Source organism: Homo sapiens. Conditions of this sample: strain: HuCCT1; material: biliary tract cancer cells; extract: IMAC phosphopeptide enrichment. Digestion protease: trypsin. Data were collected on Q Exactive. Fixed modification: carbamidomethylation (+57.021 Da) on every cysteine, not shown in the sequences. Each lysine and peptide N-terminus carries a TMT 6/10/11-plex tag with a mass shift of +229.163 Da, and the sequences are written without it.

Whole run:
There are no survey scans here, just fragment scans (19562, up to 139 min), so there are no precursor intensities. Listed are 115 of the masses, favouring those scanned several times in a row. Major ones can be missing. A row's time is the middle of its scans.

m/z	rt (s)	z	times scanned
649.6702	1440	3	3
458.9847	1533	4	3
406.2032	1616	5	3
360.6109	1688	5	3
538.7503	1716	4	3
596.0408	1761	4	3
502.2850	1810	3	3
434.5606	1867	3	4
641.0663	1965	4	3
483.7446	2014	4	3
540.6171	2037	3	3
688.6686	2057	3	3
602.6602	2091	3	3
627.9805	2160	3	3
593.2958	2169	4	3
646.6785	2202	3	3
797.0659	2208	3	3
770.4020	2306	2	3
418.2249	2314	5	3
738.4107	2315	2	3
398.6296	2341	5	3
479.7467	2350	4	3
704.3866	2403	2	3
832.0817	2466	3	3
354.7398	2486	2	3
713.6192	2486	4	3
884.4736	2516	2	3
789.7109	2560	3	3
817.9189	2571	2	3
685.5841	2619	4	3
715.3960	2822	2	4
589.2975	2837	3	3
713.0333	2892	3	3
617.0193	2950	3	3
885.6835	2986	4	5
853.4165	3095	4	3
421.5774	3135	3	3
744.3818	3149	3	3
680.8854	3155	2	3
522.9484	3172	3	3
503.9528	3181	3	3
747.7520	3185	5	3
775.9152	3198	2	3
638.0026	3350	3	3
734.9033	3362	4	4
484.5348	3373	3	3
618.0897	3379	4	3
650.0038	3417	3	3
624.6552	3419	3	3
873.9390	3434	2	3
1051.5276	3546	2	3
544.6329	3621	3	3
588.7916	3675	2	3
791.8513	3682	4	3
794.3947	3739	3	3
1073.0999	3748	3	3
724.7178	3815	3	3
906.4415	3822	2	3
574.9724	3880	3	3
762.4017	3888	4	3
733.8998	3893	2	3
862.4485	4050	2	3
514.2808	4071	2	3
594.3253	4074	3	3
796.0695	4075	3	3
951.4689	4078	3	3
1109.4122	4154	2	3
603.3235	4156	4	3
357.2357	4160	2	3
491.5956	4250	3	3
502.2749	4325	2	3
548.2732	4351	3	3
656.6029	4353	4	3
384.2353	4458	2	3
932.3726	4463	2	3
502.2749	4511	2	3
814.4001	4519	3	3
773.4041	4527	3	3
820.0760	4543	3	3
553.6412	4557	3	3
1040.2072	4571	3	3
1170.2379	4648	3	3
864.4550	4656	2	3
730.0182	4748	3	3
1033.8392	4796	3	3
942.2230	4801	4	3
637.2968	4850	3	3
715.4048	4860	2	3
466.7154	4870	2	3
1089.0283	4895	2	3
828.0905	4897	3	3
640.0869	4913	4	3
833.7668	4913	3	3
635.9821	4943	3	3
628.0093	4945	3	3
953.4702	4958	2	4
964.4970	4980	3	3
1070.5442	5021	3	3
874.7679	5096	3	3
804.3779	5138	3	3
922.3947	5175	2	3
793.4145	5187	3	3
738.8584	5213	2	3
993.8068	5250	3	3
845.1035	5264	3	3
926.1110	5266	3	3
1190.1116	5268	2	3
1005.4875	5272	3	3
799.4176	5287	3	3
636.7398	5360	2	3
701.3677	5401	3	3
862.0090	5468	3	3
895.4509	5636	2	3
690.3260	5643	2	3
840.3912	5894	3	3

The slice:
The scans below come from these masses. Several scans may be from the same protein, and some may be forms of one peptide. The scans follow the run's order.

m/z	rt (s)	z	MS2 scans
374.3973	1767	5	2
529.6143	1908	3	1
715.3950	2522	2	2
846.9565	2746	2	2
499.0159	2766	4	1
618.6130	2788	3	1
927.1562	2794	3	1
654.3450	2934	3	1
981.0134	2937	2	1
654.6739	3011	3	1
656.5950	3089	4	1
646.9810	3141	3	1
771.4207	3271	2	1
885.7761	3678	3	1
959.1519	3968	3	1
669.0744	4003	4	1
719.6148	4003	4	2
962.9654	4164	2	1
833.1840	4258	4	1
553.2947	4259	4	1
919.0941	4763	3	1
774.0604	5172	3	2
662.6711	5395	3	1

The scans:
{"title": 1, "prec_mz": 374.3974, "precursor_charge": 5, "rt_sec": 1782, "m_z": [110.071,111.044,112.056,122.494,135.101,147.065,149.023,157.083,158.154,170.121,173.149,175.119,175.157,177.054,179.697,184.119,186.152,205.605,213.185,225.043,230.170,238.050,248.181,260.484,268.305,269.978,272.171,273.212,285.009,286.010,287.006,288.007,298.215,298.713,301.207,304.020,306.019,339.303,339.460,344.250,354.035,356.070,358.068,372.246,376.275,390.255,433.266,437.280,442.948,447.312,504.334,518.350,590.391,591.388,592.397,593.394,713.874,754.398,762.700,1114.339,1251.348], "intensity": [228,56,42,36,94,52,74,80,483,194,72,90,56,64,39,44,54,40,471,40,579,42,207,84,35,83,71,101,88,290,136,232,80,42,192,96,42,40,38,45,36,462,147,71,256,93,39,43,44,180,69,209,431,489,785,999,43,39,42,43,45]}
Best match: no confident match

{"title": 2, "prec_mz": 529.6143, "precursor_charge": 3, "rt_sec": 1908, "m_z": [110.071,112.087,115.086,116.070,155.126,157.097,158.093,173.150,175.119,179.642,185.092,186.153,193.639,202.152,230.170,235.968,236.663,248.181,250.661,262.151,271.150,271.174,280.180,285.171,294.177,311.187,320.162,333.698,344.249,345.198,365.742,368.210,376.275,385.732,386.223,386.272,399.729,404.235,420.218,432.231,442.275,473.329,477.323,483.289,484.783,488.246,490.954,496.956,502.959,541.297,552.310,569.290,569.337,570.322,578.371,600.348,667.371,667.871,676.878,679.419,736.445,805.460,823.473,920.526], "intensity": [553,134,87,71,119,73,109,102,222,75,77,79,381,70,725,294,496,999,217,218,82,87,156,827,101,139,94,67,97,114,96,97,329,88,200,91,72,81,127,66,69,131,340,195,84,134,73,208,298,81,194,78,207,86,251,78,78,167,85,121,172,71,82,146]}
Best match: RNS[Phospho]PSGTTTK
Estimated confidence: 0.99
Annotation: immonium R-NH3 = 112.087, b1^2 = 193.639, whole tag = 230.170, b2^2 = 250.661, b3-H3PO4^2 = 285.171, b4-H3PO4^2 = 333.698, y1 = 376.275, b1 = 386.272, y2 = 477.323, b2-NH3 = 483.289, precursor-H3PO4^3 = 496.956, b3-H3PO4 = 569.337, y3 = 578.371, y4 = 679.419, y5 = 736.445, y6-H2O = 805.460, y6 = 823.473, y7 = 920.526

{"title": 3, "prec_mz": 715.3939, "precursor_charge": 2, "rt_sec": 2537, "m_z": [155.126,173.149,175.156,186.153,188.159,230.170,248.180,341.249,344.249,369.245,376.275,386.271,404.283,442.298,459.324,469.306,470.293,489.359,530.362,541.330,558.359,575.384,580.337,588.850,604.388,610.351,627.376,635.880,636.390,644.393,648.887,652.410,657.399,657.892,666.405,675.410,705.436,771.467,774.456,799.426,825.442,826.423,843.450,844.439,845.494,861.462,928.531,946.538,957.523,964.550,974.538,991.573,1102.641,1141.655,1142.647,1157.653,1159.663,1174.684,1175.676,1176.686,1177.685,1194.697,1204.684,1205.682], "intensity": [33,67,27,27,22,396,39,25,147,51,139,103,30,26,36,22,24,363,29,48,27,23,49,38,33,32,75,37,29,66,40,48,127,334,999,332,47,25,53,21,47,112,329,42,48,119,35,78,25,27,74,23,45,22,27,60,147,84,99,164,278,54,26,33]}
Best match: RTAS[Phospho]TDLK
Estimated confidence: 0.98
Annotation: whole tag = 230.170, y1 = 376.275, b1 = 386.271, a2 = 459.324, b2-H2O = 469.306, b2-NH3 = 470.293, y2 = 489.359, a3 = 530.362, b3-NH3 = 541.330, b3 = 558.359, y3 = 604.388, b4-H3PO4 = 627.376, precursor-H3PO4^2 = 666.405, y4 = 705.436, y5-H3PO4 = 774.456, b6-H3PO4 = 843.450, y6-H3PO4 = 845.494, y7-H3PO4 = 946.538

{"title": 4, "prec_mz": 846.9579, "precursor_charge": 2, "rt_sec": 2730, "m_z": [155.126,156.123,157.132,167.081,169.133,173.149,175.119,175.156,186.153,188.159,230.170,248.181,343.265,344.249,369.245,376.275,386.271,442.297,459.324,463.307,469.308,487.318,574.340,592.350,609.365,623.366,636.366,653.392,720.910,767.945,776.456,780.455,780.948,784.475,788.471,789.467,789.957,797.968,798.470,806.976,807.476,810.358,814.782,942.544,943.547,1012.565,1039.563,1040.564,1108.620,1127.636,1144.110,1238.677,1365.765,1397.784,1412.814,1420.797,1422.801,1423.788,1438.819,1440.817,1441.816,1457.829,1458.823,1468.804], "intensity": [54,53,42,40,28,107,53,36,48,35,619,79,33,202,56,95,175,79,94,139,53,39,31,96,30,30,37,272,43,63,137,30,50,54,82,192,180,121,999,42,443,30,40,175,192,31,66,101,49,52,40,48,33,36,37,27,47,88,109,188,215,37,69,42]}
Best match: RTPS[Phospho]PGPVESK
Estimated confidence: 0.98
Annotation: whole tag = 230.170, y1 = 376.275, b1 = 386.271, a2 = 459.324, y2 = 463.307, b2-H2O = 469.308, b2 = 487.318, y3-H2O = 574.340, y3 = 592.350, b4-H3PO4 = 653.392, y5 = 788.471, precursor-H3PO4^2 = 797.968, y7 = 942.544, y7 isotope = 943.547, y9-H3PO4 = 1108.620

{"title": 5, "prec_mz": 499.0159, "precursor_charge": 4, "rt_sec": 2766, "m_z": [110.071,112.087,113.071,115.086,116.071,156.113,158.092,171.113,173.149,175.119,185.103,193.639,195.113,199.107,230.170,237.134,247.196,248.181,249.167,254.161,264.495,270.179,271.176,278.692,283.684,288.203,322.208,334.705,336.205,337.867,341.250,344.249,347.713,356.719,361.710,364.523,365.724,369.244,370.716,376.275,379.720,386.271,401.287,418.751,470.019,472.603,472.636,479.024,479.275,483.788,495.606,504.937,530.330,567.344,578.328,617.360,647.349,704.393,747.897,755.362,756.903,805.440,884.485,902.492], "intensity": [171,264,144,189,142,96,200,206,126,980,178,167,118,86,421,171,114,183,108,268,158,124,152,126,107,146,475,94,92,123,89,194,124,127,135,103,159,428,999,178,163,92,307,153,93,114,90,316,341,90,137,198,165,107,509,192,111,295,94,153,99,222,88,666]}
Best match: RPTSS[Phospho]PRPTSSELLR
Estimated confidence: 0.98
Annotation: immonium R-NH3 = 112.087, y1-NH3 = 158.092, int. PT-CO = 171.113, y1 = 175.119, b1^2 = 193.639, int. PT = 199.107, whole tag = 230.170, int. PR = 254.161, y2-NH3 = 271.176, b3-H2O^2 = 283.684, y2 = 288.203, b4^2 = 336.205, b7^3 = 364.523, b5-H3PO4^2 = 370.716, b1 = 386.271, y3 = 401.287, y4 = 530.330, b3-NH3 = 567.344, y10^2 = 578.328, y5 = 617.360, y6 = 704.393, b12-H3PO4^2 = 747.897, y7 = 805.440, y8-H2O = 884.485, y8 = 902.492

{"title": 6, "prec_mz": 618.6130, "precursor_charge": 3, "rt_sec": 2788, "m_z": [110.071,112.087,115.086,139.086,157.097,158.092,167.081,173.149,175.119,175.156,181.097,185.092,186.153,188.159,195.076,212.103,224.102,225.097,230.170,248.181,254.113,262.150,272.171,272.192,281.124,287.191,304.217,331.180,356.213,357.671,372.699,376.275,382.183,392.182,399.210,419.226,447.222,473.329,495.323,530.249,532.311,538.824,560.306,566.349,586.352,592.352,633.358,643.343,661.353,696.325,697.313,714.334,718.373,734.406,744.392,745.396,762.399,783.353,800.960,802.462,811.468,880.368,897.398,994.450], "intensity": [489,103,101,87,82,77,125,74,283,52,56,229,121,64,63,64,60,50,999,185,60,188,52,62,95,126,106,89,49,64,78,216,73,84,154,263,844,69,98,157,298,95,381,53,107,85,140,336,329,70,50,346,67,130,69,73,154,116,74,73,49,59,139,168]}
Best match: GCLTTPNS[Phospho]PSMHSR
Estimated confidence: 0.99
Annotation: immonium H = 110.071, immonium R-NH3 = 112.087, int. PS-CO = 157.097, y1-NH3 = 158.092, int. PS-H2O = 167.081, y1 = 175.119, int. PS = 185.092, int. PN = 212.103, int. HS = 225.097, whole tag = 230.170, y2 = 262.150, b1 = 287.191, y6^2 = 357.671, y3-NH3 = 382.183, y7-H3PO4^2 = 392.182, y3 = 399.210, a2 = 419.226, b2 = 447.222, y4 = 530.249, a3 = 532.311, b3 = 560.306, a4 = 633.358, b4-H2O = 643.343, b4 = 661.353, y6-H2O = 696.325, y6-NH3 = 697.313, y6 = 714.334, a5 = 734.406, b5-H2O = 744.392, b5 = 762.399, y7-H3PO4 = 783.353, y8-H3PO4 = 897.398, y9-H3PO4 = 994.450

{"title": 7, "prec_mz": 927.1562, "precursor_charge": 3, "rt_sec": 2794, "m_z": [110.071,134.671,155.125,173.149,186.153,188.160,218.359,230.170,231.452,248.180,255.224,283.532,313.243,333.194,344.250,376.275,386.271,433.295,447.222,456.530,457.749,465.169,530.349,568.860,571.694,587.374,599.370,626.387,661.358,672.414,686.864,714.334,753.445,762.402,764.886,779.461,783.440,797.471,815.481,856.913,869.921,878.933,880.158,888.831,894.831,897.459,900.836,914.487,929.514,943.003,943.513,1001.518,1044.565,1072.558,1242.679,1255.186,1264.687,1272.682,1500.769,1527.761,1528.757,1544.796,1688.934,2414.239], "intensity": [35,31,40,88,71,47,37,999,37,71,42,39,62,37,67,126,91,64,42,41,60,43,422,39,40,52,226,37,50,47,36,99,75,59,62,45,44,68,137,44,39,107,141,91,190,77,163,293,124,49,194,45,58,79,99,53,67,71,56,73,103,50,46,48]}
Best match: RVGEQDSAPTQEKPTS[Phospho]PGK
Estimated confidence: 0.95
Annotation: whole tag = 230.170, y1 = 376.275, b1 = 386.271, y2 = 433.295, b6^2 = 457.749, y3 = 530.349, y4-H3PO4 = 599.370, y6-H3PO4 = 797.471, b6-NH3 = 897.459, b6 = 914.487, b13^2 = 943.003, b7 = 1001.518, a8 = 1044.565, b8 = 1072.558, b12 = 1527.761, b12 isotope = 1528.757

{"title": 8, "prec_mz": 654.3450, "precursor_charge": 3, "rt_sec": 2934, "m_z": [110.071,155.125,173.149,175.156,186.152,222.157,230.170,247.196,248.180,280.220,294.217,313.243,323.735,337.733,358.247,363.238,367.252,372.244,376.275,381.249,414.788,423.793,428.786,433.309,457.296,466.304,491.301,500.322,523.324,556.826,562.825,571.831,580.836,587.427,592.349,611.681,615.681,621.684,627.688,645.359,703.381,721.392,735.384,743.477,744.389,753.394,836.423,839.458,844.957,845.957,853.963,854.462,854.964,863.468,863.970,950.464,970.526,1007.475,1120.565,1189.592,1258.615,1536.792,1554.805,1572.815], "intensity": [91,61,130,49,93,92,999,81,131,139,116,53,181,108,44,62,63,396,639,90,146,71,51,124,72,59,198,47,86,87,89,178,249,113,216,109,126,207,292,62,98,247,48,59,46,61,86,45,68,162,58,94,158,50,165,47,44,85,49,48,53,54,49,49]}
Best match: KSS[Phospho]LGNDETDK
Estimated confidence: 0.98
Annotation: whole tag = 230.170, b1^2 = 294.217, b2^2 = 337.733, b3-H3PO4^2 = 372.244, y1 = 376.275, b4-H3PO4^2 = 428.786, b5-H3PO4^2 = 457.296, y2 = 491.301, b7-H3PO4^2 = 571.831, b1 = 587.427, y3 = 592.349, precursor-H3PO4^3 = 621.684, y4-H2O = 703.381, y4 = 721.392, b3-H3PO4 = 743.477, b10-H3PO4^2 = 744.389, y5 = 836.423, y6 = 950.464, y7 = 1007.475, y8 = 1120.565, y9-H3PO4 = 1189.592

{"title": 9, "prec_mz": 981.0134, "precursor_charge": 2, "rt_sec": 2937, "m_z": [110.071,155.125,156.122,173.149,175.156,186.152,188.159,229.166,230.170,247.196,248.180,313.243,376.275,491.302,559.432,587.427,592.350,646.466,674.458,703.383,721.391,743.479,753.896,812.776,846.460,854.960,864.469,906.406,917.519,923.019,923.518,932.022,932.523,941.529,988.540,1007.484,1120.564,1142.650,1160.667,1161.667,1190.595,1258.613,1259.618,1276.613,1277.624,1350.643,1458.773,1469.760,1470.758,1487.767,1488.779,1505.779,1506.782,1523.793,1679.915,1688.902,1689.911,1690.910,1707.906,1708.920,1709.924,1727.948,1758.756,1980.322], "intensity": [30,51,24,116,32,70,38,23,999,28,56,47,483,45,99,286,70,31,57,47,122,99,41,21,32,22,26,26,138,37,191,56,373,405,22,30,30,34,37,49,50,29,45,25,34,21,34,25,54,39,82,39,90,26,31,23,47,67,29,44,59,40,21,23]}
The same neutral mass as scan 8, at another charge and at about the same time. Recurring here: scan 8's b1, y1, y2, y3, y4, y7 and y8.
Best match: KSS[Phospho]LGNDETDK
Estimated confidence: 0.98
Annotation: whole tag = 230.170, y1 = 376.275, y2 = 491.302, a1 = 559.432, b1 = 587.427, y3 = 592.350, a2 = 646.466, b2 = 674.458, y4-H2O = 703.383, y4 = 721.391, b3-H3PO4 = 743.479, precursor-H3PO4^2 = 932.022, y7 = 1007.484, y8 = 1120.564, b7-H3PO4 = 1142.650, y10-H3PO4 = 1276.613, y10-H3PO4 isotope = 1277.624, b10-H3PO4 = 1487.767

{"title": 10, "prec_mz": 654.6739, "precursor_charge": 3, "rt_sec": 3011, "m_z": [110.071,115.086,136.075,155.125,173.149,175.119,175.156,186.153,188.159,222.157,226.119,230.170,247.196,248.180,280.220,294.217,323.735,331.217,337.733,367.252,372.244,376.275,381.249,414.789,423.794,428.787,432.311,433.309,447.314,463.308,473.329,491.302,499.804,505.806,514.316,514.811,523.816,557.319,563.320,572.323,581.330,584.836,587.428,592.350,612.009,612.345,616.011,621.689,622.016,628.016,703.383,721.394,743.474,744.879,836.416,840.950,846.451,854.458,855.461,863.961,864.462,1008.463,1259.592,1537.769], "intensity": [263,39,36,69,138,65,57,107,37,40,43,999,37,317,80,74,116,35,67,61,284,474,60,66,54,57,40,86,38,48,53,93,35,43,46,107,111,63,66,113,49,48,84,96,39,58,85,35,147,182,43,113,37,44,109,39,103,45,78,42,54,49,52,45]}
Compared with scan 8, this peptide measures about 0.99 Da heavier. Shared peaks include that scan's b1, b1^2, b2^2, y1, y2, y3, y4 and y5. Shifted by that mass: that scan's y7 to 1008.463.
Best match: KSS[Phospho]LGN[Deamidated]DETDK
Estimated confidence: 0.90
Annotation: whole tag = 230.170, b1^2 = 294.217, b2^2 = 337.733, b3-H3PO4^2 = 372.244, y1 = 376.275, b4-H3PO4^2 = 428.787, y2 = 491.302, b6-H3PO4^2 = 514.811, b7-H3PO4^2 = 572.323, b1 = 587.428, y3 = 592.350, precursor-H3PO4^3 = 622.016, y4-H2O = 703.383, y4 = 721.394, b3-H3PO4 = 743.474, b10-H3PO4^2 = 744.879, y5 = 836.416, y7 = 1008.463

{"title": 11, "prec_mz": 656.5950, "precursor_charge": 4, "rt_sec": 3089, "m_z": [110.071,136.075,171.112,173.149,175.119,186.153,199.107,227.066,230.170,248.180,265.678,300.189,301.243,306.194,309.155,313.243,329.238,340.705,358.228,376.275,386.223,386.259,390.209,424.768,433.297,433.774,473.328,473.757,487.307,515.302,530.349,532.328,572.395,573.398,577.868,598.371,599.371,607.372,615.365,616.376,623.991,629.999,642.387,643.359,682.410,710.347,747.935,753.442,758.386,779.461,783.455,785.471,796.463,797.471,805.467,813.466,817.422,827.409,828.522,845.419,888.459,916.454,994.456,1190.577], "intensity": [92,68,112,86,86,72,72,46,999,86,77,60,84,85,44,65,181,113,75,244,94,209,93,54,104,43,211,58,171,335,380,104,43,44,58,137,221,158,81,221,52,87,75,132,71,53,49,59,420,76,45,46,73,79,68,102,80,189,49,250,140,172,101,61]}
Compared with scan 7, the neutral mass is about 156.10 Da lighter. Recurring here: scan 7's y1, y2 and y3. Shifted by that mass: that scan's b6 to 758.386 (b5 here), b7 to 845.419 (b6 here), b8 to 916.454 (b7 here).
Best match: VGEQDSAPTQEKPTS[Phospho]PGK
Estimated confidence: 0.98
Annotation: int. PT-CO = 171.112, int. PT = 199.107, whole tag = 230.170, y3^2 = 265.678, y4-H3PO4^2 = 300.189, a1 = 301.243, b1 = 329.238, y1 = 376.275, b2 = 386.259, y2 = 433.297, a3 = 487.307, b3 = 515.302, y3 = 530.349, y7-H3PO4^2 = 577.868, y4-H3PO4 = 599.371, a4 = 615.365, y8-H3PO4^2 = 642.387, b4 = 643.359, b5 = 758.386, y6-H3PO4 = 797.471, y11-H3PO4^2 = 805.467, int. PTQEK = 813.466, a6 = 817.422, b6-H2O = 827.409, b6 = 845.419, a7 = 888.459, b7 = 916.454

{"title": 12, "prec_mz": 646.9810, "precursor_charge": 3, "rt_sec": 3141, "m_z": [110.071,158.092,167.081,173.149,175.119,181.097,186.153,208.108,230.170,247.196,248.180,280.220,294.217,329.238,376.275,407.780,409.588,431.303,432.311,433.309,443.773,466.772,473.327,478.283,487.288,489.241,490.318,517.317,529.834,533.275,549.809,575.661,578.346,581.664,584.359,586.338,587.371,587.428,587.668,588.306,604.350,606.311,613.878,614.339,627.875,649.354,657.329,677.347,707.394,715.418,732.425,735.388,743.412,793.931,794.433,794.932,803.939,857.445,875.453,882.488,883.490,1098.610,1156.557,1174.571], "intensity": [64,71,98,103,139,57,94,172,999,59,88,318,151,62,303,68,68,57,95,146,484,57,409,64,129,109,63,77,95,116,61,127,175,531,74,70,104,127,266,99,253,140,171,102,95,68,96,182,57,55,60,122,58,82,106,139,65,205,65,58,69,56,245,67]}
Best match: KPSDSLS[Phospho]VAS[Phospho]SSR
Estimated confidence: 0.30
Competing matches: KPSDSLS[Phospho]VASSS[Phospho]R (prob. 0.25); KPSDSLS[Phospho]VASS[Phospho]SR (prob. 0.20); KPSDS[Phospho]LSVAS[Phospho]SSR (prob. 0.05)
Annotation, assuming the first: y1-NH3 = 158.092, y1 = 175.119, whole tag = 230.170, b1^2 = 294.217, b4^2 = 443.773, b5-H2O^2 = 478.283, b5^2 = 487.288, y5-H3PO4 = 489.241, b7-H3PO4^2 = 578.346, b1 = 587.428, y6-H3PO4 = 588.306, b8-H3PO4^2 = 627.875

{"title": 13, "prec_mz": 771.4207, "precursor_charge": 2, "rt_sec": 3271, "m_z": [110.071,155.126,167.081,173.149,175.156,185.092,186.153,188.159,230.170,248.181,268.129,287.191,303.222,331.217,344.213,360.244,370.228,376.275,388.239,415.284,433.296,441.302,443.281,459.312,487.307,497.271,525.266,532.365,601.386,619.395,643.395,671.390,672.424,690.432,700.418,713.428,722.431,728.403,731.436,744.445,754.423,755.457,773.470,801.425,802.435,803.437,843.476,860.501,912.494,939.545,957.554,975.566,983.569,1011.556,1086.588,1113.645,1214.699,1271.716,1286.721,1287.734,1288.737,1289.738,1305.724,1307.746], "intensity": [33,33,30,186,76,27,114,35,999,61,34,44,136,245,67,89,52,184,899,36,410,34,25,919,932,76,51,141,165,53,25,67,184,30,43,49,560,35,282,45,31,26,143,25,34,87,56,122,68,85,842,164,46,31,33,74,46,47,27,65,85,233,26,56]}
Best match: TGVPSTAS[Phospho]VGK
Estimated confidence: 0.90
Competing matches: TGVPST[Phospho]ASVGK (prob. 0.05)
Annotation, assuming the first: int. PS-H2O = 167.081, int. PS = 185.092, whole tag = 230.170, a1 = 303.222, b1 = 331.217, a2 = 360.244, b2-H2O = 370.228, y1 = 376.275, b2 = 388.239, y2-H2O = 415.284, y2 = 433.296, a3 = 459.312, b3 = 487.307, y3 = 532.365, y4-H3PO4 = 601.386, a5 = 643.395, b5 = 671.390, y5-H3PO4 = 672.424, precursor-H3PO4^2 = 722.431, b6-H2O = 754.423, y6-H3PO4 = 773.470, b7 = 843.476, y7-H3PO4 = 860.501, b8-H3PO4 = 912.494, y8-H3PO4 = 957.554, b9-H3PO4 = 1011.556, y10-H3PO4 = 1113.645

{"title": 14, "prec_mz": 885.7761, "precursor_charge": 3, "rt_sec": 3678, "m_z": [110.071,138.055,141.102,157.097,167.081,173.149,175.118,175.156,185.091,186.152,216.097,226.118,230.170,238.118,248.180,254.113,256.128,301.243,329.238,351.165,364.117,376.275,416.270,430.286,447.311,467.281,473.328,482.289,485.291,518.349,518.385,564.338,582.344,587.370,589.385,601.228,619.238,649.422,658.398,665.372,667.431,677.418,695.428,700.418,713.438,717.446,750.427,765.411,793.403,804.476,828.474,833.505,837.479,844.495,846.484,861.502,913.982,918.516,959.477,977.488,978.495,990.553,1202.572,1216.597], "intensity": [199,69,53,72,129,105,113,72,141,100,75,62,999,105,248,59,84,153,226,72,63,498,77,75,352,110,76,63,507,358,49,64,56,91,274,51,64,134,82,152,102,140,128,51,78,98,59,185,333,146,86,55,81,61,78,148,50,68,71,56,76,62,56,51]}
Best match: VSS[Phospho]PLPSPSAM[Oxidation]TDAANSQAAAK
Estimated confidence: 0.98
Annotation: int. PS-CO = 157.097, int. PS-H2O = 167.081, int. PS = 185.091, int. SQ = 216.097, whole tag = 230.170, int. PSA-H2O = 238.118, int. PSA = 256.128, a1 = 301.243, b1 = 329.238, int. M[Oxidation]TD = 364.117, y1 = 376.275, b2 = 416.270, y2-NH3 = 430.286, y2 = 447.311, b3-H3PO4 = 485.291, y3 = 518.349, b4-H3PO4 = 582.344, y4 = 589.385, int. PSAM[Oxidation]TD = 619.238, b5-H3PO4 = 695.428, y5-NH3 = 700.418, y5 = 717.446, a5 = 765.411, b5 = 793.403, y6 = 804.476, y7 = 918.516, b7-H2O = 959.477, b7 = 977.488

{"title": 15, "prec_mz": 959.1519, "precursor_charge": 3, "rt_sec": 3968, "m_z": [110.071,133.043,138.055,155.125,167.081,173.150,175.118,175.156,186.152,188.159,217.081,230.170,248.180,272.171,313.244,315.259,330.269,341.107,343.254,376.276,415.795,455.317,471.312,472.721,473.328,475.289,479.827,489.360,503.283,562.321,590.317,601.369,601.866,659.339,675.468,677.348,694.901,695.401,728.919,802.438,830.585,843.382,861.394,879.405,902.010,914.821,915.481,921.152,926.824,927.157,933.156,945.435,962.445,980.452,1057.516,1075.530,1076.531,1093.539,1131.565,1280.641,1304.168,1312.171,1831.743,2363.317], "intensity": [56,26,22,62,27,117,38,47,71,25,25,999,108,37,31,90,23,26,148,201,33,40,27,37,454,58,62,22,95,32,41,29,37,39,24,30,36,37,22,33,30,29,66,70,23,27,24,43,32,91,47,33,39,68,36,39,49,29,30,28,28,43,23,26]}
Best match: LCSSSDTLVS[Phospho]EGEENQKPK
Estimated confidence: 0.98
Annotation: immonium C(cam) = 133.043, whole tag = 230.170, a1 = 315.259, b1 = 343.254, y1 = 376.276, y3^2 = 415.795, y2-H2O = 455.317, y4-NH3^2 = 471.312, y2 = 473.328, a2 = 475.289, y4^2 = 479.827, b2 = 503.283, a3 = 562.321, b3 = 590.317, y6^2 = 601.369, y6^2 isotope = 601.866, b4-H2O = 659.339, b4 = 677.348, y3 = 830.585, b6-H2O = 861.394, b6 = 879.405, b7-H2O = 962.445, b7 = 980.452, b8-H2O = 1075.530, b8-H2O isotope = 1076.531, b8 = 1093.539

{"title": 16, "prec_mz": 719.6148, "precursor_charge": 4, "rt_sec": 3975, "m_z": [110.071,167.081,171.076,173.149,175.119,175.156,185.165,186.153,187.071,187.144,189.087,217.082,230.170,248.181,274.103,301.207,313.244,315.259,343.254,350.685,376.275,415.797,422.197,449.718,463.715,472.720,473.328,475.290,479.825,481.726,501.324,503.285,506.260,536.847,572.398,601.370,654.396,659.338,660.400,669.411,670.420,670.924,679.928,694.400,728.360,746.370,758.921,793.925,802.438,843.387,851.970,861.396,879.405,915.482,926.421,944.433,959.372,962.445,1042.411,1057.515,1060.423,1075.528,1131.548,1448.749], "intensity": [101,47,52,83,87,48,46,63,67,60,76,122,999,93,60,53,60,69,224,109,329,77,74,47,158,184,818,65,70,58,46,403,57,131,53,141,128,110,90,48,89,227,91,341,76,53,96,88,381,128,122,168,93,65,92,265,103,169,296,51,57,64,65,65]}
Best match: LCSS[Phospho]SDTLVSEGEENQKPK
Estimated confidence: 0.45
Competing matches: LCS[Phospho]SSDTLVSEGEENQKPK (prob. 0.30); LCSSS[Phospho]DTLVSEGEENQKPK (prob. 0.20)
Annotation, assuming the first: int. EG = 187.071, int. DT-CO = 189.087, int. DT = 217.082, whole tag = 230.170, int. SEG = 274.103, a1 = 315.259, b1 = 343.254, y1 = 376.275, y3^2 = 415.797, y2 = 473.328, a2 = 475.290, y4^2 = 479.825, b2 = 503.285, y5^2 = 536.847, y6^2 = 601.370, b4-H3PO4 = 659.338, y8^2 = 694.400, b5-H3PO4 = 746.370, y9^2 = 758.921, y10-NH3^2 = 793.925, y10^2 = 802.438, y11^2 = 851.970, b6-H3PO4 = 861.396, b6 = 959.372, b7-H3PO4 = 962.445, b7-H2O = 1042.411, b7 = 1060.423, b8-H3PO4 = 1075.528

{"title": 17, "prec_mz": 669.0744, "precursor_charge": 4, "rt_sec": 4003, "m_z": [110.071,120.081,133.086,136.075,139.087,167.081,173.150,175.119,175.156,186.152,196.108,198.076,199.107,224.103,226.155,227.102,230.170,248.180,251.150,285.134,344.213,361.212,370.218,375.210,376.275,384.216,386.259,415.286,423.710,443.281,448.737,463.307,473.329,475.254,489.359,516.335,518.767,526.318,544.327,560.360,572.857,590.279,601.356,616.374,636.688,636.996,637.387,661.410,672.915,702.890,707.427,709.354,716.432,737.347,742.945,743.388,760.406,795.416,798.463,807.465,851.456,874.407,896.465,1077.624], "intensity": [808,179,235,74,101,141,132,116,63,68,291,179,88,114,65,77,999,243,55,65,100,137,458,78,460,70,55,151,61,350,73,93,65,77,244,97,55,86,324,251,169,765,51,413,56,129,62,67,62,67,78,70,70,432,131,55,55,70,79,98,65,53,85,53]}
Best match: MNDFHIS[Phospho]DDEEKNPSK
Estimated confidence: 0.99
Annotation: immonium H = 110.071, immonium F = 120.081, whole tag = 230.170, b1 = 361.212, y1 = 376.275, y2 = 463.307, b2 = 475.254, y5^2 = 516.335, y3 = 560.360, b3 = 590.279, y8^2 = 702.890, a4 = 709.354, b4 = 737.347, y9^2 = 760.406, y11-H3PO4^2 = 851.456, b5 = 874.407

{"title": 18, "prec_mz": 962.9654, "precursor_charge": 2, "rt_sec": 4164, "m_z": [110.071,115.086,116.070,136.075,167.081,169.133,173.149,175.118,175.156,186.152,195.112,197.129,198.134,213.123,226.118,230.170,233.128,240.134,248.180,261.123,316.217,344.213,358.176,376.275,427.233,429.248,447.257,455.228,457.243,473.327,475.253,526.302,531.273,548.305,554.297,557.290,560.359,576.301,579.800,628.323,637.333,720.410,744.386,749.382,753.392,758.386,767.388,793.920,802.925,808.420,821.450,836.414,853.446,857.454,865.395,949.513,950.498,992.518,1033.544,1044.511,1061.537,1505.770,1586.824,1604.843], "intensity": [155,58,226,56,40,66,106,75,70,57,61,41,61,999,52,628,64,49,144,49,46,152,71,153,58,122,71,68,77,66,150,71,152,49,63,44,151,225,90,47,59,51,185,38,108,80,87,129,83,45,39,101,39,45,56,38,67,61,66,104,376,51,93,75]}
Best match: NMTPYRS[Phospho]PPPYVPP
Estimated confidence: 0.99
Annotation: y1 = 116.070, immonium Y = 136.075, int. VP-CO = 169.133, y2-H2O = 195.112, int. VP = 197.129, y2 = 213.123, whole tag = 230.170, int. PY-CO = 233.128, int. PY = 261.123, a1 = 316.217, b1 = 344.213, int. PPY = 358.176, a2 = 447.257, int. PPPY = 455.228, b2-H2O = 457.243, b2 = 475.253, b7-H3PO4^2 = 531.273, a3 = 548.305, int. PPPYV = 554.297, b3 = 576.301, b8-H3PO4^2 = 579.800, b9-H3PO4^2 = 628.323, b11-H3PO4^2 = 758.386, a5 = 808.420, b5 = 836.414, b6 = 992.518, b7-H3PO4 = 1061.537

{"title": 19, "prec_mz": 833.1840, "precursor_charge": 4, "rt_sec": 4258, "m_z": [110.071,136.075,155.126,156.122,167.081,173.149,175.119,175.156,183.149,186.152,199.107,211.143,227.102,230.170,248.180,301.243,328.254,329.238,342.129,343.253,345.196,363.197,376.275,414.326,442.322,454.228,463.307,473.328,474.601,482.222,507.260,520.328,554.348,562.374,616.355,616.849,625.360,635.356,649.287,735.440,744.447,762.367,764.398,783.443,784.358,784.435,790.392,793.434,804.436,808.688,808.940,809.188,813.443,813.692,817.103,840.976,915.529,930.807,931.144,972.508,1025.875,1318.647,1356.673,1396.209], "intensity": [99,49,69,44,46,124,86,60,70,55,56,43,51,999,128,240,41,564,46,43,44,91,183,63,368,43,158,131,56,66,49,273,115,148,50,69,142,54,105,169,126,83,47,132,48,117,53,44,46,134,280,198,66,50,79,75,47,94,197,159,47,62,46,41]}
Best match: VIPEDAS[Phospho]ESEEKLDQKEDGSK
Estimated confidence: 0.50
Competing matches: VIPEDASES[Phospho]EEKLDQKEDGSK (prob. 0.35)
Annotation, assuming the first: whole tag = 230.170, a1 = 301.243, b1 = 329.238, int. PED = 342.129, y1 = 376.275, a2 = 414.326, b2 = 442.322, y2 = 463.307, y3 = 520.328, y7-H2O^2 = 616.355, y7-NH3^2 = 616.849, y7^2 = 625.360, y4 = 635.356, y5 = 764.398, b5 = 783.443, precursor-H3PO4^4 = 808.688, precursor-H3PO4^4 isotope = 808.940, precursor-H3PO4^4 2nd isotope = 809.188

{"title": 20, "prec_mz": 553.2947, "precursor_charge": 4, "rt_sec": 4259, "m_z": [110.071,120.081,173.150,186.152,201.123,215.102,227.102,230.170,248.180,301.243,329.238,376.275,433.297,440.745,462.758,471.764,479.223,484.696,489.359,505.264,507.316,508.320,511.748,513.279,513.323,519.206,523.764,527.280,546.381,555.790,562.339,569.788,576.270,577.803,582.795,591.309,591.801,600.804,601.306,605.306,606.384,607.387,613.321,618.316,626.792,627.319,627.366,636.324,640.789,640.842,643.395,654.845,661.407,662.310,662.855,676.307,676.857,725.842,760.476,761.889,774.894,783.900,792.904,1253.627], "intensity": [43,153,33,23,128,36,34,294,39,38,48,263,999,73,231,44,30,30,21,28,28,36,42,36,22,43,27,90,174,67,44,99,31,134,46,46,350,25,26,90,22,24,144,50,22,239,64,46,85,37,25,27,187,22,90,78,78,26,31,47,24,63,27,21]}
Best match: VTS[Phospho]RGPDEEAVVDLGK
Estimated confidence: 0.60
Competing matches: VT[Phospho]SRGPDEEAVVDLGK (prob. 0.40)
Annotation, assuming the first: int. VD = 215.102, whole tag = 230.170, a1 = 301.243, b1 = 329.238, y1 = 376.275, y2 = 433.297, b7-H3PO4^2 = 462.758, b7^2 = 511.748, b8-H3PO4^2 = 527.280, y3 = 546.381, b8^2 = 576.270, b9-H3PO4^2 = 591.801, b10-H3PO4^2 = 627.319, b9^2 = 640.789, y4-H2O = 643.395, y4 = 661.407, b10^2 = 676.307, b11-H3PO4^2 = 676.857, b11^2 = 725.842, y5 = 760.476, b13-H3PO4^2 = 783.900, b10-H3PO4 = 1253.627

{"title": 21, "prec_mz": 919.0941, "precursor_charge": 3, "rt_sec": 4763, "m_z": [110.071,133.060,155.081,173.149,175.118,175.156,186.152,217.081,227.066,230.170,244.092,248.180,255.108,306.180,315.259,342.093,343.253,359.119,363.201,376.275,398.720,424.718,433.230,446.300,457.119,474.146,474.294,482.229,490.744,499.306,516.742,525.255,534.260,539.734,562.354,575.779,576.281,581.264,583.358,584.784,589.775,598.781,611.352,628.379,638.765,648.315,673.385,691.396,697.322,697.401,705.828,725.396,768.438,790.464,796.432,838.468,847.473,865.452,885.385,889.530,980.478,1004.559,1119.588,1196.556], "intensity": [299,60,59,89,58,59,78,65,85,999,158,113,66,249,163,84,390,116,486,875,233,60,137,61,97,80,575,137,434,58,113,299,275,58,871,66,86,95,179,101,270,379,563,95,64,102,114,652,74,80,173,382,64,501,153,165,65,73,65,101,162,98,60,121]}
Best match: LMHNAS[Phospho]DSEVDQDDVVEWK
Estimated confidence: 0.99
Annotation: immonium H = 110.071, int. SE = 217.081, whole tag = 230.170, int. DQ = 244.092, b3^2 = 306.180, a1 = 315.259, b1 = 343.253, int. DQD = 359.119, b4^2 = 363.201, y1 = 376.275, b5^2 = 398.720, b6-H3PO4^2 = 433.230, a2 = 446.300, int. DQDD = 474.146, b2 = 474.294, b7-H3PO4^2 = 490.744, b8-H3PO4^2 = 534.260, b7^2 = 539.734, y2 = 562.354, a3 = 583.358, b9-H3PO4^2 = 598.781, b3 = 611.352, b9-H2O^2 = 638.765, b10-H3PO4^2 = 648.315, y3-H2O = 673.385, y3 = 691.396, a4 = 697.401, b11-H3PO4^2 = 705.828, b4 = 725.396, a5 = 768.438, y4 = 790.464, b5 = 796.432, b6-H3PO4 = 865.452, y5 = 889.530, b7-H3PO4 = 980.478, y6 = 1004.559, y7 = 1119.588, b9-H3PO4 = 1196.556

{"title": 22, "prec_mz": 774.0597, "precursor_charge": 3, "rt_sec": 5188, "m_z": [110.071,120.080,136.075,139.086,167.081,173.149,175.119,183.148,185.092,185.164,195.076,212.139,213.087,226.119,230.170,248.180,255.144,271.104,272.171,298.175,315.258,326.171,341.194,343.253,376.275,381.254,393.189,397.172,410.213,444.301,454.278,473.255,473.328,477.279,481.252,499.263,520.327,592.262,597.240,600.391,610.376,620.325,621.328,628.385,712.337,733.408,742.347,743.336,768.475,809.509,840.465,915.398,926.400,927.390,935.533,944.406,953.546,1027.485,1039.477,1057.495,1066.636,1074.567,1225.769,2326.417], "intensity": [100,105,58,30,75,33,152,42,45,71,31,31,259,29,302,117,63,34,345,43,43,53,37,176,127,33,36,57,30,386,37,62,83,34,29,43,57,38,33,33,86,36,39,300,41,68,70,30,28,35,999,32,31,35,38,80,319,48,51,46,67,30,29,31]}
Best match: LTPSPDIIVLSDNEASS[Phospho]PR
Estimated confidence: 0.95
Annotation: int. PS-H2O = 167.081, y1 = 175.119, int. PS = 185.092, int. PD = 213.087, whole tag = 230.170, y2-NH3 = 255.144, y2 = 272.171, a1 = 315.258, int. PDI = 326.171, y3-H3PO4 = 341.194, b1 = 343.253, int. PSPD = 397.172, b2 = 444.301, y5-H3PO4 = 499.263, y5 = 597.240, a4 = 600.391, b4-H2O = 610.376, b4 = 628.385, y7-H3PO4 = 742.347, b6 = 840.465, b7-H2O = 935.533, y9-H3PO4 = 944.406, b7 = 953.546, y10-H3PO4 = 1057.495, b8 = 1066.636

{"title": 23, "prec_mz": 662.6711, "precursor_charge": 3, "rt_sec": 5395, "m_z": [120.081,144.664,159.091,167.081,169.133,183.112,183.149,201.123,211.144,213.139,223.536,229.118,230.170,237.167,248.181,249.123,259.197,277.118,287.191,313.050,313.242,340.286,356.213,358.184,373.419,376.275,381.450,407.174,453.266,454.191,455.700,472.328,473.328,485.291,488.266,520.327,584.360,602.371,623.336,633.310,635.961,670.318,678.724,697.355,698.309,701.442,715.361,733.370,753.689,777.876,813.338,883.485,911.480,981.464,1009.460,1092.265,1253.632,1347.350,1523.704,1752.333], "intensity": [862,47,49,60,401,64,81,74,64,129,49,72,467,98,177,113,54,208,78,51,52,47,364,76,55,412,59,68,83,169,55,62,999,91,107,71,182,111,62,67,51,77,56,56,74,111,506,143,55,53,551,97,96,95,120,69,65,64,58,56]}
Best match: GS[Phospho]PFDPVFEVEPK
Estimated confidence: 0.99
Annotation: immonium F = 120.081, int. EV-CO = 201.123, int. EV = 229.118, whole tag = 230.170, y2^2 = 237.167, int. FE-CO = 249.123, a1 = 259.197, int. FE = 277.118, b1 = 287.191, b2-H3PO4 = 356.213, y1 = 376.275, b3-H3PO4 = 453.266, b2 = 454.191, y2 = 473.328, y3-H2O = 584.360, y3 = 602.371, a4 = 670.318, b4 = 698.309, y4 = 701.442, b5-H3PO4 = 715.361, b5 = 813.338, b7-H3PO4 = 911.480, a7 = 981.464, b7 = 1009.460

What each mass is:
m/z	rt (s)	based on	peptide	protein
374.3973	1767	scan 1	unknown	-
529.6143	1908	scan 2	RNS[Phospho]PSGTTTK	FAM83B
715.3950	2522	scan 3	RTAS[Phospho]TDLK	RAB11FIP1
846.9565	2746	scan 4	RTPS[Phospho]PGPVESK	FAM83B
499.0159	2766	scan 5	RPTSS[Phospho]PRPTSSELLR	FAM83B
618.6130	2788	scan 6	GCLTTPNS[Phospho]PSMHSR	COBL
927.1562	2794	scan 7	RVGEQDSAPTQEKPTS[Phospho]PGK	SORBS1
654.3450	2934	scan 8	KSS[Phospho]LGNDETDK	COBL
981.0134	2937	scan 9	KSS[Phospho]LGNDETDK	COBL
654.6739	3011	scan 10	KSS[Phospho]LGN[Deamidated]DETDK	COBL
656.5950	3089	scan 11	VGEQDSAPTQEKPTS[Phospho]PGK	SORBS1
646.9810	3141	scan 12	KPSDSLS[Phospho]VAS[Phospho]SSR (site uncertain)	FAM83B
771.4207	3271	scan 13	TGVPSTAS[Phospho]VGK (site uncertain)	ITPRID2
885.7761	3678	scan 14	VSS[Phospho]PLPSPSAM[Oxidation]TDAANSQAAAK	GATAD2B
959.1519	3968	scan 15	LCSSSDTLVS[Phospho]EGEENQKPK	FAM83B
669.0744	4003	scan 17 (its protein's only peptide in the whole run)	MNDFHIS[Phospho]DDEEKNPSK	MAP9 (rests on one peptide)
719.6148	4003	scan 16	LCSS[Phospho]SDTLVSEGEENQKPK (site uncertain)	FAM83B
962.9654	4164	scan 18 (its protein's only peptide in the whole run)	NMTPYRS[Phospho]PPPYVPP	DAG1 (rests on one peptide)
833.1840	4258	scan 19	VIPEDAS[Phospho]ESEEKLDQKEDGSK (site uncertain)	ADNP
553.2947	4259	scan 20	VTS[Phospho]RGPDEEAVVDLGK (site uncertain)	a variant or close relative of SLC4A7
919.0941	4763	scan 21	LMHNAS[Phospho]DSEVDQDDVVEWK	ADNP
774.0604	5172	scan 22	LTPSPDIIVLSDNEASS[Phospho]PR	GATAD2B
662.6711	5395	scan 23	GS[Phospho]PFDPVFEVEPK	ADNP

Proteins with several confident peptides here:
- Scans 2, 4, 5, 12, 15 and 16: 5 peptides of Protein FAM83B (FAM83B, Q5T0W9). These scans cover residues 418-430, 727-736, 800-818, 866-876 and 911-925 of its 1011 residues.
- Scans 6, 8, 9 and 10: 2 peptides of Protein cordon-bleu (COBL, O75128). These scans cover residues 233-243 and 262-275 of its 1261 residues.
- Scans 7 and 11: 2 peptides of Sorbin and SH3 domain-containing protein 1 (SORBS1, Q9BX66). These scans cover residues 335-353 of its 1292 residues.
- Scans 14 and 22: 2 peptides of Transcriptional repressor p66-beta (GATAD2B, Q8WXI9). These scans cover residues 119-137 and 332-353 of its 593 residues.
- Scans 19, 21 and 23: 3 peptides of Activity-dependent neuroprotector homeobox protein (ADNP, Q9H2P0). These scans cover residues 890-902, 915-935 and 948-966 of its 1102 residues.